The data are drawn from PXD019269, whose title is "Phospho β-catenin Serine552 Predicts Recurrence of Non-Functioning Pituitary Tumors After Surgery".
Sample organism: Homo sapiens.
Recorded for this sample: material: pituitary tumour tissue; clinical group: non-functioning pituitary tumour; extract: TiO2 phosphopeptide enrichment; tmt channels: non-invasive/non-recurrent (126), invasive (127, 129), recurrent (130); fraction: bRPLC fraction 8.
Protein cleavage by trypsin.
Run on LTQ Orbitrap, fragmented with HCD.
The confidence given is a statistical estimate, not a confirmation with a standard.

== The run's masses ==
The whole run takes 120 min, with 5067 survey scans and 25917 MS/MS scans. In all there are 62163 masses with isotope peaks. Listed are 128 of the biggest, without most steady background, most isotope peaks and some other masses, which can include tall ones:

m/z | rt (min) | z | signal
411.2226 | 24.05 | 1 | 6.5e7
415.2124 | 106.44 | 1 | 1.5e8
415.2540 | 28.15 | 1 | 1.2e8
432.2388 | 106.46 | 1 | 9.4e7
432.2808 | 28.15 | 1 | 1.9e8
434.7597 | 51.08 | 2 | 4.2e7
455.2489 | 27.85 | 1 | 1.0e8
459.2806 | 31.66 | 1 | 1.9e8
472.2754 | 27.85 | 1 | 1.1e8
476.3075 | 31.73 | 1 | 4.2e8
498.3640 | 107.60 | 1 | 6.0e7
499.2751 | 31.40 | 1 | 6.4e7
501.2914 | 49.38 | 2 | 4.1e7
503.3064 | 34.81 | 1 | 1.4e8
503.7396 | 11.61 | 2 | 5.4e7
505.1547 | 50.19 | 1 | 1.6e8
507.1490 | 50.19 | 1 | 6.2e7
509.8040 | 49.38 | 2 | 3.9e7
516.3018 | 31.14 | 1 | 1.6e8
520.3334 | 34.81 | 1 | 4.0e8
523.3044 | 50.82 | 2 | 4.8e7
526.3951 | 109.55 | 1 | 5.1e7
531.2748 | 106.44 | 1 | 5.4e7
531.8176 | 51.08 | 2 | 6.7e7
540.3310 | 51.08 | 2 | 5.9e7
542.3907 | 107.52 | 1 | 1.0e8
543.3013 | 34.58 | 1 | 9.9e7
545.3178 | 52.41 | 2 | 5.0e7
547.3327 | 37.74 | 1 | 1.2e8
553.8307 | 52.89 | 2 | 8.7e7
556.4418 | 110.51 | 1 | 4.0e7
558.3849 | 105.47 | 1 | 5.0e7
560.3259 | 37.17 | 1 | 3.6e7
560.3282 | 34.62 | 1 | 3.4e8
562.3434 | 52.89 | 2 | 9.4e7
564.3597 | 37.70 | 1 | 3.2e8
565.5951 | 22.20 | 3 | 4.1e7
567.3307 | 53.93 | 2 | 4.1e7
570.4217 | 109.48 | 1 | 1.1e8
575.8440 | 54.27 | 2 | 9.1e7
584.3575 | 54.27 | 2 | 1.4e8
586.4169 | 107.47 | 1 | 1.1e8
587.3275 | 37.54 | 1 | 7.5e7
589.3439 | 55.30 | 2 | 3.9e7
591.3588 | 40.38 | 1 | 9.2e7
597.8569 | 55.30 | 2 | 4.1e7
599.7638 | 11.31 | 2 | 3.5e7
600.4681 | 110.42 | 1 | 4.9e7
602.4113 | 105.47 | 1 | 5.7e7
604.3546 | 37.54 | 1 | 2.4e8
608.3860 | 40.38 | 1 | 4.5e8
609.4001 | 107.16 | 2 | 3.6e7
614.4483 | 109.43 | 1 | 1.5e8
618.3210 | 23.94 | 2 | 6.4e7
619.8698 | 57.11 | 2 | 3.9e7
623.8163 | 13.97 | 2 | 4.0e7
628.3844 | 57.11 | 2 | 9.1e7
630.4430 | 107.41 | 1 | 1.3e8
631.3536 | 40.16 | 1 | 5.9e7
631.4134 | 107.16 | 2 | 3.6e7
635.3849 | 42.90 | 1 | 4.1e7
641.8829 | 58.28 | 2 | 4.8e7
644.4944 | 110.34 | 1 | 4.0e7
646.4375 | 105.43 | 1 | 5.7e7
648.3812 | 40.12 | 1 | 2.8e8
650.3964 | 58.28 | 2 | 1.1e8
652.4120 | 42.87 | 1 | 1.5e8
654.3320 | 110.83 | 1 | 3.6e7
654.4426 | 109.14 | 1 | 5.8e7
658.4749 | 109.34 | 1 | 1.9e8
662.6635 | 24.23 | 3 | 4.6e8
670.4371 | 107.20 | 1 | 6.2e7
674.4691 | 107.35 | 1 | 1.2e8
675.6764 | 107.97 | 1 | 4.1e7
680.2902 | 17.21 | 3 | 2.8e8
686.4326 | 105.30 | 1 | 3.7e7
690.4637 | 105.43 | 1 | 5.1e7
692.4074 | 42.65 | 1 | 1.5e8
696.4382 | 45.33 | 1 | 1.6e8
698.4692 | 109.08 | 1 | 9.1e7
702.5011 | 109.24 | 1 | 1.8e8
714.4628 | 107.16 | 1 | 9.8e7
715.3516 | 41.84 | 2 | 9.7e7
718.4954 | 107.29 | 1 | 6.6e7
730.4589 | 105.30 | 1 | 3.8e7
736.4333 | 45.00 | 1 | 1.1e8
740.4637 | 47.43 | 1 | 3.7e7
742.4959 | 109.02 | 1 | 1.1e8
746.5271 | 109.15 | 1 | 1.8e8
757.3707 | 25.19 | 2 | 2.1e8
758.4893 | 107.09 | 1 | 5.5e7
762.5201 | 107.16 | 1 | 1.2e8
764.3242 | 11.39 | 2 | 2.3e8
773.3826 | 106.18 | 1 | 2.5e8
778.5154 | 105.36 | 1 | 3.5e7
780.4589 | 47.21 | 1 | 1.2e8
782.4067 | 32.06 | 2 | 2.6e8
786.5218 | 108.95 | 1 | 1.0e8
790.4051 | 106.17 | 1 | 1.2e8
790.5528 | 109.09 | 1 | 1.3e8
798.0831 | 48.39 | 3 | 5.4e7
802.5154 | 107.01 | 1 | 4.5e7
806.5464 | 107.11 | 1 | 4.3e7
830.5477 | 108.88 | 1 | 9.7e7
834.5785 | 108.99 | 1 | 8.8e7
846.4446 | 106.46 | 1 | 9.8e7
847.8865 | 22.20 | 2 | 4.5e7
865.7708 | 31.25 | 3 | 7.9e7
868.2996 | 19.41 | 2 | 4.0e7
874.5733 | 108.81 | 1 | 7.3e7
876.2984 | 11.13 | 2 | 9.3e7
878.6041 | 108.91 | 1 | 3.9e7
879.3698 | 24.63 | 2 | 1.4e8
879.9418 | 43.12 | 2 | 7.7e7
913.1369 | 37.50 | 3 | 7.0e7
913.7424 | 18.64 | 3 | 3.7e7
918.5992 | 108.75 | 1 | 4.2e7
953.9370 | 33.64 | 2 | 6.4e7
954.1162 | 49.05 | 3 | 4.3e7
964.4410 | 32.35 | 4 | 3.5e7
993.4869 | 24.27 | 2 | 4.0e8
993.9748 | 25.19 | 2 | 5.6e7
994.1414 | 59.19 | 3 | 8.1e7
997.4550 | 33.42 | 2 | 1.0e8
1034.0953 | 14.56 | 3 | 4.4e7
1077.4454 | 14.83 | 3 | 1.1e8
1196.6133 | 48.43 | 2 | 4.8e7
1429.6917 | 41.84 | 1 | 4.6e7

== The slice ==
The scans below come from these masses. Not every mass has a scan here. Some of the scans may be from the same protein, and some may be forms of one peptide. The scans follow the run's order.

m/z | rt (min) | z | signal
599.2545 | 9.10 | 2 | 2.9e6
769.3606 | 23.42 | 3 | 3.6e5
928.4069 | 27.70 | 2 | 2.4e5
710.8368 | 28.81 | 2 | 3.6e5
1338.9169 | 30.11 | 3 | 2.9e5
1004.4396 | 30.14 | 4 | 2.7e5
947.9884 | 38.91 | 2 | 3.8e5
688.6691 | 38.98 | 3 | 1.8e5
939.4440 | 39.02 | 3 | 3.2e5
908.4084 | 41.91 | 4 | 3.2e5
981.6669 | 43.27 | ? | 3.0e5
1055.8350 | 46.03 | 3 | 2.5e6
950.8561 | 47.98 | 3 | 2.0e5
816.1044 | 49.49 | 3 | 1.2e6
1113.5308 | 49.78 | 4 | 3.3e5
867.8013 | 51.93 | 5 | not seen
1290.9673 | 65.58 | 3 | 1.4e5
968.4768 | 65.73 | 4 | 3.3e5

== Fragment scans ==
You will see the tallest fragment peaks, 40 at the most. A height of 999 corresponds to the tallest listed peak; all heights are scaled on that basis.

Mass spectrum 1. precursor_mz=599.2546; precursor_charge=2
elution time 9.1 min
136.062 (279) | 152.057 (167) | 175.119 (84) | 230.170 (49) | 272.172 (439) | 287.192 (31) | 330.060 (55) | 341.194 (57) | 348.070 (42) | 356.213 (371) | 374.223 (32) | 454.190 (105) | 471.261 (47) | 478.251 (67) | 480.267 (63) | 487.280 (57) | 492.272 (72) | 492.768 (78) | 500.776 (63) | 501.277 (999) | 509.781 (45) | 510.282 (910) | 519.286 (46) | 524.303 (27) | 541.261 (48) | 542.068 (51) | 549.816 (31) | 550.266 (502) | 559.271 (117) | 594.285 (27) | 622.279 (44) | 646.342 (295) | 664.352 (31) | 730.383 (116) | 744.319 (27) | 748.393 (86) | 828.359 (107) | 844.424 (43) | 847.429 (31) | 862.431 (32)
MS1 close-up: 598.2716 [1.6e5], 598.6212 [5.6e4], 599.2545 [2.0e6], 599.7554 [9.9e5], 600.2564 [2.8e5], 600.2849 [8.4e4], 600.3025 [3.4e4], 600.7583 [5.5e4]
Fragment annotation: 175.119 is y1 +R | 272.172 is y2 +P | 744.319 is y6 | 287.192 is b1 +[TMT6plex]-G | 454.190 is b2 +S[Phospho] | 622.279 is b4 +PA | 341.194 is y3-98 | 478.251 is y4-98 | 646.342 is y6-98 | 356.213 is b2-98 | 524.303 is b4-98 | 828.359 is b6-98 | 594.285 is a4 | 550.266 is p-98^2 | 230.170 is tag ion
Plausible peptides:
- [TMT6plex]-GS[Phospho]PAHS[Phospho]PR | very strong
From: Transducin-like enhancer protein 4 (TLE4, Q04727)

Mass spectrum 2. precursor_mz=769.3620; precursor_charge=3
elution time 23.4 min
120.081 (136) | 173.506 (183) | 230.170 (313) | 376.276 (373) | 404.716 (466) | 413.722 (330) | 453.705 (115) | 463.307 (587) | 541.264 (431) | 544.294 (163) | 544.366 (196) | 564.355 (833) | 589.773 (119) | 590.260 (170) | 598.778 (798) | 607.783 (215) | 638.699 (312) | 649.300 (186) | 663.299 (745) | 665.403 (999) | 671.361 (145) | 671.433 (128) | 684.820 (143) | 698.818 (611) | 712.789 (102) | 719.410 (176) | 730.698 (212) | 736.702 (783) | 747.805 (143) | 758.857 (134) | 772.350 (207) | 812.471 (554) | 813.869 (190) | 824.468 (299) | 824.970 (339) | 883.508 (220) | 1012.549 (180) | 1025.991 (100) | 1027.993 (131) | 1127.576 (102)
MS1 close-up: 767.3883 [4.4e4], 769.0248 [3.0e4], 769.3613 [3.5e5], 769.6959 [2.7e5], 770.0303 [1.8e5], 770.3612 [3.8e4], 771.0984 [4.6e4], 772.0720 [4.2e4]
Fragment annotation: 376.276 is y1 +K[TMT6plex] | 463.307 is y2 +S | 564.355 is y3 +T | 665.403 is y4 +T | 812.471 is y5 +F | 883.508 is y6 +A | 1012.549 is y7 +E | 1127.576 is y8 +D | 453.705 is b5^2 | 747.805 is b11^2 | 404.716 is b5-98^2 | 541.264 is b8-98^2 | 598.778 is b9-98^2 | 663.299 is b10-98^2 | 698.818 is b11-98^2 | 772.350 is b12-98^2 | 736.702 is p-98^3 | 120.081 is imm(F) | 230.170 is tag ion
Plausible peptides:
- [TMT6plex]-RTHS[Phospho]DASDDEAFTTSK[TMT6plex] | strong
- [TMT6plex]-RT[Phospho]HSDASDDEAFTTSK[TMT6plex] | very weak
From: Rho GTPase-activating protein 5 (ARHGAP5, Q13017)

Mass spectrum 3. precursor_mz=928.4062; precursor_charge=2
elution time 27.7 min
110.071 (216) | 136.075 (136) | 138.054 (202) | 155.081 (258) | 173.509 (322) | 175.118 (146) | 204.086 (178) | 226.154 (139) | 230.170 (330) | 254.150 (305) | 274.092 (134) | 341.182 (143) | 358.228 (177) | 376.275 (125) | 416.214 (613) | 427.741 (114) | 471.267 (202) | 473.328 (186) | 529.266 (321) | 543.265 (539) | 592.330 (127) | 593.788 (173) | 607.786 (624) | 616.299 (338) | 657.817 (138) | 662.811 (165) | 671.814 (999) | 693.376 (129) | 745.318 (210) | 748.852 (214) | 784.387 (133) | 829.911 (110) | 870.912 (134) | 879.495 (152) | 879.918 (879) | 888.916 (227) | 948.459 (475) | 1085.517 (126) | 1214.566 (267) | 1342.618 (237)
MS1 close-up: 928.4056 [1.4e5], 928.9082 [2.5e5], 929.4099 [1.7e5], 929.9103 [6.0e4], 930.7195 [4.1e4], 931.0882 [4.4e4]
Fragment annotation: 416.214 is y5 | 358.228 is b1 +[TMT6plex]-Q | 592.330 is b3 +FS | 693.376 is b4 +T | 948.459 is b7-98 | 1085.517 is b8-98 | 543.265 is b8-98^2 | 1214.566 is b9-98 | 607.786 is b9-98^2 | 1342.618 is b10-98 | 671.814 is b10-98^2 | 748.852 is b12-98^2 | 155.081 is int. PG | 254.150 is int. PGV | 341.182 is int. PGVS | 110.071 is imm(H) | 230.170 is tag ion
Plausible peptides:
- [TMT6plex]-QFSTAS[Phospho]DHEQPGVSG | strong
From: TBC1 domain family member 9B (TBC1D9B, Q66K14)

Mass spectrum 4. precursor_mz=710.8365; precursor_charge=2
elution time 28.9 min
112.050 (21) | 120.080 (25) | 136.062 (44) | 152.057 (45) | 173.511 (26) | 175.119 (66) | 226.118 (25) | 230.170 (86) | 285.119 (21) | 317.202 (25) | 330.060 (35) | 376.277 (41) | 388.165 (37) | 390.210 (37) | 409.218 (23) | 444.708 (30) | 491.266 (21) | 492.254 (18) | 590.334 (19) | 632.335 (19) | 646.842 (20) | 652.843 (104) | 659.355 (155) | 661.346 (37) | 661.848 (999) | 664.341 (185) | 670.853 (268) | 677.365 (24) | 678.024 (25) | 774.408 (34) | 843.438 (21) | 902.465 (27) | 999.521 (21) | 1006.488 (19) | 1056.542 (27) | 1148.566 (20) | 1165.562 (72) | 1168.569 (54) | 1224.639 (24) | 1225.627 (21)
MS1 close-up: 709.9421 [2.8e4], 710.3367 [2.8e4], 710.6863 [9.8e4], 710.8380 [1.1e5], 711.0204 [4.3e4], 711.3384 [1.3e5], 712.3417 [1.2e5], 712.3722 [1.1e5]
Fragment annotation: 175.119 is y1 +R | 409.218 is y3 +SF | 664.341 is y6 +PSA | 317.202 is b1 +[TMT6plex]-S | 491.266 is b3 +SS | 590.334 is b4 +V | 1006.488 is y10-98 | 659.355 is b5-98 | 843.438 is b7-98 | 661.848 is p-98^2 | 120.080 is imm(F) | 230.170 is tag ion
Plausible peptides:
- [TMT6plex]-SSSVS[Phospho]PSASFR | strong
From: Transducin-like enhancer protein 4 (TLE4, Q04727)

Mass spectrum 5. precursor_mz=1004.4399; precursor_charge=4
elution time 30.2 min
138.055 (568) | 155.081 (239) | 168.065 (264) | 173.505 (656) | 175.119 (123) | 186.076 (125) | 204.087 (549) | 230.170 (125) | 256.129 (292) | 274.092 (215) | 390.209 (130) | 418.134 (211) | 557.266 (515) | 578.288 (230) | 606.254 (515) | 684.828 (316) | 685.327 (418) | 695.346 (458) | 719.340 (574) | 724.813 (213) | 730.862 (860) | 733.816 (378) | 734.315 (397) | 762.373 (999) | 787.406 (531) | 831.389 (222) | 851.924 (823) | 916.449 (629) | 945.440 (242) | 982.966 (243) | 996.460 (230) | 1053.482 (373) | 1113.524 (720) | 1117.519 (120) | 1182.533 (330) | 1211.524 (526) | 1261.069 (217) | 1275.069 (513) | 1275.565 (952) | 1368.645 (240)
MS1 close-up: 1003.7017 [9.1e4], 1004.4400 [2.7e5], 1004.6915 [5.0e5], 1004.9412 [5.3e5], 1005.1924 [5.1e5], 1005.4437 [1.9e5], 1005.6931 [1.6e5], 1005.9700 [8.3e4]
Fragment annotation: 175.119 is y1 +R | 390.209 is y3 +SQ | 578.288 is y5 +ST | 762.373 is y7 +PS | 606.254 is y11^2 | 733.816 is y14^2 +PGT | 719.340 is b5 | 695.346 is b11^2 | 730.862 is b12^2 +A | 787.406 is b13^2 +L | 851.924 is b14^2 +E | 916.449 is b15^2 +E | 996.460 is b16^2 +C[Carbamidomethyl] | 1053.482 is b17^2 +N | 1117.519 is b18^2 +Q | 1275.069 is b21^2 +EGE | 831.389 is y8-98 | 945.440 is y9-98 | 1113.524 is y11-98 | 557.266 is y11-98^2 | 1368.645 is y14-98 | 684.828 is y14-98^2 | 724.813 is y14-18^2 | 155.081 is int. PG | 256.129 is int. PGT | 230.170 is tag ion | 685.327 is y14-98^2 isotope | 734.315 is y14^2 isotope | 1275.565 is b21^2 isotope
Plausible peptides:
- [TMT6plex]-GSETDGRDQTIALEEC[Carbamidomethyl]NQEGEPGTPANS[Phospho]PSSTSQR | very strong
From: Immunoglobulin superfamily member 1 (IGSF1, Q8N6C5)

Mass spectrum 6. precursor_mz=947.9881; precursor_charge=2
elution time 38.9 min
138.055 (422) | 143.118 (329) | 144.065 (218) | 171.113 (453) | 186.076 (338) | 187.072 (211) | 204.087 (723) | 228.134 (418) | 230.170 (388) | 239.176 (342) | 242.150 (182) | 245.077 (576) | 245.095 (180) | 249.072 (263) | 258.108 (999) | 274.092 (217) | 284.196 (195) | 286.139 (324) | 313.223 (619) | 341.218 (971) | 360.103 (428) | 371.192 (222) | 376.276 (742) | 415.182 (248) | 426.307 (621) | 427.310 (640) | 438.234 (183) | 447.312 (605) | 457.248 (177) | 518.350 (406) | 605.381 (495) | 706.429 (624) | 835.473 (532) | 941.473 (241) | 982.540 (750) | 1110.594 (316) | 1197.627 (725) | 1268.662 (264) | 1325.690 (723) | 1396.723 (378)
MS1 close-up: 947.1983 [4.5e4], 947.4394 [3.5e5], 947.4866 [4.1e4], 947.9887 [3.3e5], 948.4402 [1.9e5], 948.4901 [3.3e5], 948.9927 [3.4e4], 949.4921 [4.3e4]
Fragment annotation: 376.276 is y1 +K[TMT6plex] | 447.312 is y2 +A | 518.350 is y3 +A | 605.381 is y4 +S | 706.429 is y5 +T | 835.473 is y6 +E | 982.540 is y7 +F | 1110.594 is y8 +Q | 1197.627 is y9 +S | 1268.662 is y10 +A | 1325.690 is y11 +G | 1396.723 is y12 +A | 187.072 is b2 +AD | 258.108 is b3 +A | 371.192 is b4 +L | 242.150 is int. LQ | 230.170 is tag ion
Plausible peptides:
- ADALQAGASQFETSAAK[TMT6plex] | very strong
From: Vesicle-associated membrane protein 2 (VAMP2, P63027) (or a close relative)

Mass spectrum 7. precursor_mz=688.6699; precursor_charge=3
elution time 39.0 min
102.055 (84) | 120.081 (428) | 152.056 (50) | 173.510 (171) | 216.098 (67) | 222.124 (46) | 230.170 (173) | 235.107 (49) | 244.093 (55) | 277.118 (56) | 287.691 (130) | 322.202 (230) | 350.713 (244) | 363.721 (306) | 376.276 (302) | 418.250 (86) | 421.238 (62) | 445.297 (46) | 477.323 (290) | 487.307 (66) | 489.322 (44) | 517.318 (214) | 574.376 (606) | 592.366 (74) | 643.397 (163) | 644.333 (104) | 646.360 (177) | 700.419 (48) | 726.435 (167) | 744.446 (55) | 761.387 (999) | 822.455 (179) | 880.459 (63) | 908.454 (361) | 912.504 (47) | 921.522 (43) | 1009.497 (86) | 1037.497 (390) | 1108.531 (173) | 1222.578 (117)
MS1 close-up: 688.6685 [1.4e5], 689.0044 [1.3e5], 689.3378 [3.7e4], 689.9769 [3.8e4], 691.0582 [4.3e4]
Fragment annotation: 376.276 is y1 +K[TMT6plex] | 477.323 is y2 +T | 574.376 is y3 +P | 287.691 is y3^2 | 418.250 is b2 +[TMT6plex]-ST | 517.318 is b3 +V | 646.360 is b4 +E | 761.387 is b5 +D | 908.454 is b6 +F | 1037.497 is b7 +E | 1108.531 is b8 +A | 1222.578 is b9 +N | 643.397 is y4-98 | 322.202 is y4-98^2 | 744.446 is y5-98 | 1009.497 is y7-18 | 489.322 is a3 | 880.459 is a6 | 216.098 is int. NT | 277.118 is int. FE | 102.055 is imm(E) | 120.081 is imm(F) | 230.170 is tag ion
Plausible peptides:
- [TMT6plex]-STVEDFEANTS[Phospho]PTK[TMT6plex] | very strong
From: Protein FAM171B (FAM171B, Q6P995)

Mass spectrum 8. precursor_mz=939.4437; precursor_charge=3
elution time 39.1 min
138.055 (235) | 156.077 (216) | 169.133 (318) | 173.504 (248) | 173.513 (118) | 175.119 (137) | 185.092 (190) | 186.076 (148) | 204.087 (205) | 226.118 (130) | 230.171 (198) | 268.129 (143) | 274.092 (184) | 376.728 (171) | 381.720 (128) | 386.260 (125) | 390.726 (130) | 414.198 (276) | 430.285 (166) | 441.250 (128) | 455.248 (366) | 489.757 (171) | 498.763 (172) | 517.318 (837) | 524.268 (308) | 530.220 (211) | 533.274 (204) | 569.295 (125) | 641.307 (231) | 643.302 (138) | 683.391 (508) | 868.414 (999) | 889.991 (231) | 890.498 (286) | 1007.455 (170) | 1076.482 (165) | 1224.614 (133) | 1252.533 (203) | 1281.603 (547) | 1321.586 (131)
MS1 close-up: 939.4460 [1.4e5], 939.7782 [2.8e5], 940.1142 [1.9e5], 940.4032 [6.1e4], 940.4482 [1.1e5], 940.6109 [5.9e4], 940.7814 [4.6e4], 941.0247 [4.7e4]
Fragment annotation: 156.077 is y1 +H | 530.220 is y5 | 643.302 is y6 +L | 868.414 is y8 +PQ | 1281.603 is y12 | 641.307 is y12^2 | 430.285 is b2 +[TMT6plex]-SL | 517.318 is b3 +S | 1007.455 is b7 | 683.391 is b5-98 | 1076.482 is b8-18 | 1321.586 is b11-18 | 185.092 is int. SP | 226.118 is int. QP | 414.198 is int. PSTQ | 569.295 is int. PQLTE | 230.171 is tag ion
Plausible peptides:
- [TMT6plex]-SLSPS[Phospho]PESSASPVPSTQPQLTEGSH | strong
From: Pleckstrin homology domain-containing family A member 5 (PLEKHA5, Q9HAU0)

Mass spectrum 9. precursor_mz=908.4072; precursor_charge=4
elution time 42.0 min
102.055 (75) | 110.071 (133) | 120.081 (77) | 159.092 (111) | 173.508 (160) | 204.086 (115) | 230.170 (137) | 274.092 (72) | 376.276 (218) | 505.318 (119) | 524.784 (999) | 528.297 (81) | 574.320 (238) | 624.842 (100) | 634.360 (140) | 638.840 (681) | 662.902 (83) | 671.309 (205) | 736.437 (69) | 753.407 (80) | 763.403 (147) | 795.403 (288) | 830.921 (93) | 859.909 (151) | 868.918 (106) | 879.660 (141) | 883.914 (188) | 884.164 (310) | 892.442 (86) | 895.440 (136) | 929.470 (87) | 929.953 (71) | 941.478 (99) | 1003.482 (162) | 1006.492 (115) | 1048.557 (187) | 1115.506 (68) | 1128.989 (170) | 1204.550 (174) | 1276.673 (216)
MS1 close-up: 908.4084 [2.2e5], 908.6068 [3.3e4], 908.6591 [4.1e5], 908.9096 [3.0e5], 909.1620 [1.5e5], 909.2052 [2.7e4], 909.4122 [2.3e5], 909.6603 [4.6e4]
Fragment annotation: 376.276 is y1 +K[TMT6plex] | 505.318 is y2 +E | 634.360 is y3 +E | 763.403 is y4 +E | 892.442 is y5 +E | 1006.492 is y6 +N | 1048.557 is b7 | 524.784 is b7^2 | 574.320 is b8^2 +V | 1276.673 is b9 +E | 638.840 is b9^2 | 795.403 is b12^2 +PTD | 830.921 is b13^2 +A | 895.440 is b14^2 +E | 1003.482 is b16^2 +SE | 1204.550 is y8-98 | 671.309 is y9-98^2 | 1128.989 is y17-98^2 | 929.953 is b15-18^2 | 883.914 is p-98^4 | 102.055 is imm(E) | 110.071 is imm(H) | 120.081 is imm(F) | 159.092 is imm(W) | 230.170 is tag ion | 884.164 is p-98^4 isotope
Plausible peptides:
- [TMT6plex]-REFITGDVEPTDAESEWHS[Phospho]ENEEEEK[TMT6plex] | very strong
From: Nucleosome assembly protein 1-like 4 (NAP1L4, Q99733)

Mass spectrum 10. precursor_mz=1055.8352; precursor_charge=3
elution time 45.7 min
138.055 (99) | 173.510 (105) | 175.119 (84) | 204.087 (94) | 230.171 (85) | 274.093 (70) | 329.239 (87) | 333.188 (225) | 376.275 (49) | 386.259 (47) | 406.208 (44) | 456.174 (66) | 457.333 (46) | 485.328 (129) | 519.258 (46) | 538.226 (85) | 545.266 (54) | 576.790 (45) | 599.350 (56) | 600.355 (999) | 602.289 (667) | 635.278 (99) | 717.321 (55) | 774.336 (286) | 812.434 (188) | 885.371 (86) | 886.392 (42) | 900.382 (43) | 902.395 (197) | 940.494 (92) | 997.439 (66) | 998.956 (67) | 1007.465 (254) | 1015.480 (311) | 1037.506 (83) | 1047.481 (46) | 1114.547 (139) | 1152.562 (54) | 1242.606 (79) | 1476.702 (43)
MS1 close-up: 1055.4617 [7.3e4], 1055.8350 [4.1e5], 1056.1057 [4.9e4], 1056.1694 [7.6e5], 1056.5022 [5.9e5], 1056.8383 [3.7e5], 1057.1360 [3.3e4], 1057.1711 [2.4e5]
Fragment annotation: 175.119 is y1 +R | 333.188 is y3 +SA | 545.266 is y5 +PD | 602.289 is y6 +G | 717.321 is y7 +D | 774.336 is y8 +G | 902.395 is y9 +Q | 1015.480 is y10 +L | 1114.547 is y11 +V | 1242.606 is y12 +Q | 1476.702 is y14 +SF | 1007.465 is y19^2 | 329.239 is b1 +[TMT6plex]-V | 386.259 is b2 +G | 485.328 is b3 +V | 600.355 is b4 +D | 812.434 is b6 +PD | 940.494 is b7 +Q | 1152.562 is b9 +DP | 885.371 is y9-17 | 998.956 is y19-17^2 | 1047.481 is y20-17^2 | 1037.506 is b8-18 | 457.333 is a3 | 406.208 is int. PPPN | 456.174 is int. DPDQ | 538.226 is int. PPNND | 635.278 is int. PPPNND | 230.171 is tag ion
Plausible peptides:
- [TMT6plex]-VGVDPDQDPPPNNDSFQVLQGDGPDSAR | very strong
From: Sodium/hydrogen exchanger 7 (SLC9A7, Q96T83)

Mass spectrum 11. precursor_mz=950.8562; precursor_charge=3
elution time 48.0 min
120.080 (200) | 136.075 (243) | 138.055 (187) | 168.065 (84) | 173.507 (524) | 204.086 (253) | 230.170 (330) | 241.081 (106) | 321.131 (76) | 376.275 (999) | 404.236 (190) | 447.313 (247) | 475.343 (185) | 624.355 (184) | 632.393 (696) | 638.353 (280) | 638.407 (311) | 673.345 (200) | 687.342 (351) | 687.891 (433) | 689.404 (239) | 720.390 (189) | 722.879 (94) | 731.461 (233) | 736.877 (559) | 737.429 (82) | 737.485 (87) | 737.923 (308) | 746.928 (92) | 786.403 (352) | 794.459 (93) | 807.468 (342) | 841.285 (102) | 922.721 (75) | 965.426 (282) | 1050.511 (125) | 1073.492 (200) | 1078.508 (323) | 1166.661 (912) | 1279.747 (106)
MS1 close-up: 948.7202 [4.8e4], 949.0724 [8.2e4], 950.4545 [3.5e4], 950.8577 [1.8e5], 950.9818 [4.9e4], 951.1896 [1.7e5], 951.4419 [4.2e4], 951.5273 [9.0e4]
Fragment annotation: 376.275 is y1 +K[TMT6plex] | 475.343 is y2 +V | 638.407 is y3 +Y | 1166.661 is y9 | 1279.747 is y10 +L | 687.342 is b11^2 | 736.877 is b12^2 +V | 786.403 is b13^2 +V | 807.468 is b6-98 | 404.236 is b6-98^2 | 638.353 is b11-98^2 | 687.891 is b12-98^2 | 737.429 is b13-98^2 | 136.075 is imm(Y) | 230.170 is tag ion
Plausible peptides:
- [TMT6plex]-SPRPAS[Phospho]PASNVVVLPSGSTVYVK[TMT6plex] | moderate
- [TMT6plex]-S[Phospho]PRPASPASNVVVLPSGSTVYVK[TMT6plex] | very weak
From: BRCA2-interacting transcriptional repressor EMSY (EMSY, Q7Z589)

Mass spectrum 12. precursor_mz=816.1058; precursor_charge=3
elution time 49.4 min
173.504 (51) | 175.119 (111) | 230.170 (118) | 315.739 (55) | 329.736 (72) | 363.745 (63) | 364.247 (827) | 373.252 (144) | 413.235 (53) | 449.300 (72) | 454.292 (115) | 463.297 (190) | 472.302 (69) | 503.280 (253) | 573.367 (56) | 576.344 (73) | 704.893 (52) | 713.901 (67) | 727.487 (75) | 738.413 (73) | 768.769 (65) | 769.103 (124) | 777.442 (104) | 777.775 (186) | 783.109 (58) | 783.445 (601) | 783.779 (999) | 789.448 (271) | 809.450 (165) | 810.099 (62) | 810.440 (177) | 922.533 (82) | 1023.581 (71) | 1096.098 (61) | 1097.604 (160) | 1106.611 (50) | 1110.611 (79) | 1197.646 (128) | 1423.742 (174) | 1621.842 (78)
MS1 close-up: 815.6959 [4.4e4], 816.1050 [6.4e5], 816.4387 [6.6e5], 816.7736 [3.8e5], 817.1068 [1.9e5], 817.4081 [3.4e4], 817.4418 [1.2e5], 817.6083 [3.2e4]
Fragment annotation: 175.119 is y1 +R | 738.413 is y6 | 809.450 is y7 +A | 1110.611 is y10 +STI | 1197.646 is y11 +S | 1621.842 is y15 | 329.736 is b2^2 +[TMT6plex]-AK[TMT6plex] | 413.235 is b3^2 +S[Phospho] | 727.487 is b3-98 | 364.247 is b3-98^2 | 463.297 is b5-98^2 | 503.280 is b5-18^2 | 576.344 is b7-98^2 | 713.901 is b10-98^2 | 783.445 is p-98^3 | 810.099 is p-18^3 | 230.170 is tag ion | 783.779 is p-98^3 isotope | 810.440 is p-18^3 isotope
Plausible peptides:
- [TMT6plex]-AK[TMT6plex]S[Phospho]PTPESSTIASYVTLR | very strong
From: Pleckstrin homology domain-containing family A member 5 (PLEKHA5, Q9HAU0)

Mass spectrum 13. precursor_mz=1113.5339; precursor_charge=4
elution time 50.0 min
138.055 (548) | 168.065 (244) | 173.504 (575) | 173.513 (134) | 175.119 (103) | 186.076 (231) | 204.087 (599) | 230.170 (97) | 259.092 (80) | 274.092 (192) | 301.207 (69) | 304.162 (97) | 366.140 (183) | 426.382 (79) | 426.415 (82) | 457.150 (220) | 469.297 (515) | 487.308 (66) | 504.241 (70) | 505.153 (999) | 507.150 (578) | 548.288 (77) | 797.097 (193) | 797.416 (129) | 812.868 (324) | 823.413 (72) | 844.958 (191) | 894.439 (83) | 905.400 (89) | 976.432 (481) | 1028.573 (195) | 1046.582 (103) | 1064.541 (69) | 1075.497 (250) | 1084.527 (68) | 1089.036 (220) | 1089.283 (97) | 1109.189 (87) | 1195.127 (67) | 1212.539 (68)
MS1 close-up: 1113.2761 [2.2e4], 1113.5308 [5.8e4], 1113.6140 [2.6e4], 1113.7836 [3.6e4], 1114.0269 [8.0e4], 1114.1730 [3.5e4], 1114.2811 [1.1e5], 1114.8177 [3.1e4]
Fragment annotation: 175.119 is y1 +R | 304.162 is y2 +E | 504.241 is y4 +AE | 905.400 is y9 | 976.432 is y10 +A | 1075.497 is y11 +V | 812.868 is y16^2 | 301.207 is b1 +[TMT6plex]-A | 469.297 is b3-98 | 1028.573 is b8-98 | 230.170 is tag ion
Plausible peptides:
- [TMT6plex]-AVS[Phospho]PPHLDGPPSPRS[Phospho]PVIGSEVFLPNSNHVASGAGEAEER via the M+1 peak | very weak
- [TMT6plex]-AVS[Phospho]PPHLDGPPS[Phospho]PRSPVIGSEVFLPNSNHVASGAGEAEER via the M+1 peak | very weak
- [TMT6plex]-AVSPPHLDGPPS[Phospho]PRS[Phospho]PVIGSEVFLPNSNHVASGAGEAEER via the M+1 peak | very weak
- [TMT6plex]-AVS[Phospho]PPHLDGPPSPRSPVIGS[Phospho]EVFLPNSNHVASGAGEAEER via the M+1 peak | very weak
From: Protein PML (PML, P29590), if the peptide is right

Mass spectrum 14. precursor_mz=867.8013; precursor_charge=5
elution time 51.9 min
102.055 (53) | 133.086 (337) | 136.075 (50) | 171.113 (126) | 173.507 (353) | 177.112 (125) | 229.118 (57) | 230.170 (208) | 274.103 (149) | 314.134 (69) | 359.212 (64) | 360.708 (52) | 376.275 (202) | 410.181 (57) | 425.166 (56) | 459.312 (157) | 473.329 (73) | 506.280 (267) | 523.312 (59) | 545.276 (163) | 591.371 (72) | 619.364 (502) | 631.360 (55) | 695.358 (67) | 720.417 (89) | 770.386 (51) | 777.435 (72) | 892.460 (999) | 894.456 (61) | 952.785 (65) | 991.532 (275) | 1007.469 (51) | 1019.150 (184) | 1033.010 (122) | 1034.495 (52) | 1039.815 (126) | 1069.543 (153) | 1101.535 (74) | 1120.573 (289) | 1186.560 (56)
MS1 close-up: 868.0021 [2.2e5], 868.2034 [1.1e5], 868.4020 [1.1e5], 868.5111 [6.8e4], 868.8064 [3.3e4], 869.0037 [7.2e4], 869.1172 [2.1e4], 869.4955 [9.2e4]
Fragment annotation: 376.275 is y1 +K[TMT6plex] | 523.312 is y2 +M[Oxidation] | 695.358 is y4 +GD | 359.212 is b1 +[TMT6plex]-E | 506.280 is b2 +F | 619.364 is b3 +I | 720.417 is b4 +T | 777.435 is b5 +G | 892.460 is b6 +D | 991.532 is b7 +V | 1120.573 is b8 +E | 459.312 is y2-64 | 631.360 is y4-64 | 1033.010 is y14-98^2 | 1101.535 is y15-98^2 | 591.371 is a3 | 229.118 is int. VE | 274.103 is int. TGD | 314.134 is int. PTD | 102.055 is imm(E) | 230.170 is tag ion
Plausible peptides:
- [TMT6plex]-EFITGDVEPTDAESEWHS[Phospho]ENEEEEK[TMT6plex]LAGDM[Oxidation]K[TMT6plex] | strong
From: Nucleosome assembly protein 1-like 4 (NAP1L4, Q99733)

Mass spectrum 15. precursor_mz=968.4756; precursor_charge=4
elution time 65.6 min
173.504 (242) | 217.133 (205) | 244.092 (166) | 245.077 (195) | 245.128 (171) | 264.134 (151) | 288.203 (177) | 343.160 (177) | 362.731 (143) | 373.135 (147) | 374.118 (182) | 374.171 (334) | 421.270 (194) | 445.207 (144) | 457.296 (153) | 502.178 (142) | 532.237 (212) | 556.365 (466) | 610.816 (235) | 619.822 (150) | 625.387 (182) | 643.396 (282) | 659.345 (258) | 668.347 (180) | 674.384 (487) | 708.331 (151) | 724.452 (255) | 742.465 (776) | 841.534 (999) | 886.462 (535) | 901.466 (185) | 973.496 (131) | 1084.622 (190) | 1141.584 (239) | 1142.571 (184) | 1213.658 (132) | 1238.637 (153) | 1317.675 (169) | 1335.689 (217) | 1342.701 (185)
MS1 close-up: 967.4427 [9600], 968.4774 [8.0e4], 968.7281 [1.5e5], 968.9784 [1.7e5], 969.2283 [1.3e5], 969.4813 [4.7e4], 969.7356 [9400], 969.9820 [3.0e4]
Fragment annotation: 288.203 is y2 +IR | 674.384 is y6 | 886.462 is y8 +PD | 973.496 is y9 +S | 1141.584 is y11 +PA | 1238.637 is y12 +P | 619.822 is y12^2 | 1335.689 is y13 +P | 668.347 is y13^2 | 457.296 is b2 +[TMT6plex]-QV | 556.365 is b3 +V | 643.396 is b4 +S | 742.465 is b5 +V | 841.534 is b6 +V | 1084.622 is b8 +QD | 1213.658 is b9 +E | 1342.701 is b10 +E | 610.816 is y12-18^2 | 1317.675 is y13-18 | 659.345 is y13-18^2 | 625.387 is b4-18 | 724.452 is b5-18 | 217.133 is int. PF-28 | 244.092 is int. QD | 245.077 is int. DE | 245.128 is int. PF | 343.160 is int. VQD | 373.135 is int. QDE | 374.118 is int. DEE | 374.171 is int. PFE | 445.207 is int. PFEA | 502.178 is int. QDEE
Plausible peptides:
- [TMT6plex]-QVVSVVQDEEVGLPFEAS[Phospho]PESPPPASPDGVTEIR | weak
- [TMT6plex]-QVVSVVQDEEVGLPFEASPES[Phospho]PPPASPDGVTEIR | weak
From: Protein Niban 2 (NIBAN2, Q96TA1)

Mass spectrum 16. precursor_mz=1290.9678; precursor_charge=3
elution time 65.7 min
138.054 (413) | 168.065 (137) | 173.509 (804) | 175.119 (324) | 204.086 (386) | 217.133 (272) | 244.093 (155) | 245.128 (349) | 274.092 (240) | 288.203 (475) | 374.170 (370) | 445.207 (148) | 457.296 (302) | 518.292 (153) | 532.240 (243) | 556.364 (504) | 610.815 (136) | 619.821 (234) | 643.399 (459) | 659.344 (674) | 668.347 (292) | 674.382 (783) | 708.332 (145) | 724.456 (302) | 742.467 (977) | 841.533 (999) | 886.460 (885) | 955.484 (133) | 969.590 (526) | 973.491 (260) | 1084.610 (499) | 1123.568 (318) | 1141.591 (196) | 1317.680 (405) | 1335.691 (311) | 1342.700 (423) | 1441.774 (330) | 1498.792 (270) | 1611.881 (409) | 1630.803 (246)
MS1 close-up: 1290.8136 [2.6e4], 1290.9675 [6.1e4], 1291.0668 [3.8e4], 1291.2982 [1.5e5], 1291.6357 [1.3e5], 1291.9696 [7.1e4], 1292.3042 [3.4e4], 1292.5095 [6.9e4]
Fragment annotation: 175.119 is y1 +R | 288.203 is y2 +I | 518.292 is y4 +TE | 674.382 is y6 +GV | 886.460 is y8 +PD | 708.332 is y13^2 | 457.296 is b2 +[TMT6plex]-QV | 556.364 is b3 +V | 643.399 is b4 +S | 742.467 is b5 +V | 841.533 is b6 +V | 969.590 is b7 +Q | 1084.610 is b8 +D | 1342.700 is b10 +EE | 1441.774 is b11 +V | 1498.792 is b12 +G | 1611.881 is b13 +L | 955.484 is y9-98 | 1123.568 is y11-98 | 610.815 is y12-98^2 | 1317.680 is y13-98 | 659.344 is y13-98^2 | 1630.803 is y16-98 | 724.456 is b5-18 | 217.133 is int. PF-28 | 244.093 is int. QD | 245.128 is int. PF | 374.170 is int. PFE | 445.207 is int. PFEA | 532.240 is int. PFEAS
Plausible peptides:
- [TMT6plex]-QVVSVVQDEEVGLPFEASPESPPPAS[Phospho]PDGVTEIR | weak
- [TMT6plex]-QVVSVVQDEEVGLPFEASPES[Phospho]PPPASPDGVTEIR | very weak
- [TMT6plex]-QVVSVVQDEEVGLPFEAS[Phospho]PESPPPASPDGVTEIR | very weak
From: Protein Niban 2 (NIBAN2, Q96TA1)

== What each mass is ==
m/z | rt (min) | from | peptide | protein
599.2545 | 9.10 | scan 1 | [TMT6plex]-GS[Phospho]PAHS[Phospho]PR | TLE4
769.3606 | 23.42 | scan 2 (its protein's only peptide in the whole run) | [TMT6plex]-RTHS[Phospho]DASDDEAFTTSK[TMT6plex] (site uncertain) | ARHGAP5 (rests on one peptide)
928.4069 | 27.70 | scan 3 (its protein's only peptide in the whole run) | [TMT6plex]-QFSTAS[Phospho]DHEQPGVSG | TBC1D9B (rests on one peptide)
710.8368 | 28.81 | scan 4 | [TMT6plex]-SSSVS[Phospho]PSASFR | TLE4
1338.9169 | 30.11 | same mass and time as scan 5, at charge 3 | [TMT6plex]-GSETDGRDQTIALEEC[Carbamidomethyl]NQEGEPGTPANS[Phospho]PSSTSQR | IGSF1
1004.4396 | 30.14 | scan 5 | [TMT6plex]-GSETDGRDQTIALEEC[Carbamidomethyl]NQEGEPGTPANS[Phospho]PSSTSQR | IGSF1
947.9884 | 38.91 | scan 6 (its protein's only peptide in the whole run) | ADALQAGASQFETSAAK[TMT6plex] | VAMP2 (or a close relative) (rests on one peptide)
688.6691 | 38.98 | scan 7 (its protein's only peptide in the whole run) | [TMT6plex]-STVEDFEANTS[Phospho]PTK[TMT6plex] | FAM171B (rests on one peptide)
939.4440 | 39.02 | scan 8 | [TMT6plex]-SLSPS[Phospho]PESSASPVPSTQPQLTEGSH | PLEKHA5
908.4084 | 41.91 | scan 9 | [TMT6plex]-REFITGDVEPTDAESEWHS[Phospho]ENEEEEK[TMT6plex] | NAP1L4
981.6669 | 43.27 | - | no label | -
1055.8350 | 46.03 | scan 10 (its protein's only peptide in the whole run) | [TMT6plex]-VGVDPDQDPPPNNDSFQVLQGDGPDSAR | SLC9A7 (rests on one peptide)
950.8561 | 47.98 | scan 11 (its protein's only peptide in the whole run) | [TMT6plex]-SPRPAS[Phospho]PASNVVVLPSGSTVYVK[TMT6plex] (site uncertain) | EMSY (rests on one peptide)
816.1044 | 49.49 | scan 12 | [TMT6plex]-AK[TMT6plex]S[Phospho]PTPESSTIASYVTLR | PLEKHA5
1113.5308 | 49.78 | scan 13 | [TMT6plex]-AVS[Phospho]PPHLDGPPSPRS[Phospho]PVIGSEVFLPNSNHVASGAGEAEER via the M+1 peak (only a guess) | PML, if the peptide is right
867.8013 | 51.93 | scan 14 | [TMT6plex]-EFITGDVEPTDAESEWHS[Phospho]ENEEEEK[TMT6plex]LAGDM[Oxidation]K[TMT6plex] | NAP1L4
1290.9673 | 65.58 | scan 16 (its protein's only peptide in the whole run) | [TMT6plex]-QVVSVVQDEEVGLPFEASPESPPPAS[Phospho]PDGVTEIR (site uncertain) | NIBAN2 (rests on one peptide)
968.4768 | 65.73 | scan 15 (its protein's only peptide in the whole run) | [TMT6plex]-QVVSVVQDEEVGLPFEAS[Phospho]PESPPPASPDGVTEIR (site uncertain) | NIBAN2 (rests on one peptide)

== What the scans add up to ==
- Scans 1 and 4: 2 peptides of Transducin-like enhancer protein 4 (TLE4, Q04727). These scans cover residues 204-214 and 268-275 of its 773 residues.
- Scans 8 and 12: 2 peptides of Pleckstrin homology domain-containing family A member 5 (PLEKHA5, Q9HAU0). These scans cover residues 853-870 and 1088-1112 of its 1116 residues.
- Scans 9 and 14: 2 peptides of Nucleosome assembly protein 1-like 4 (NAP1L4, Q99733). These scans cover residues 107-138 of its 375 residues.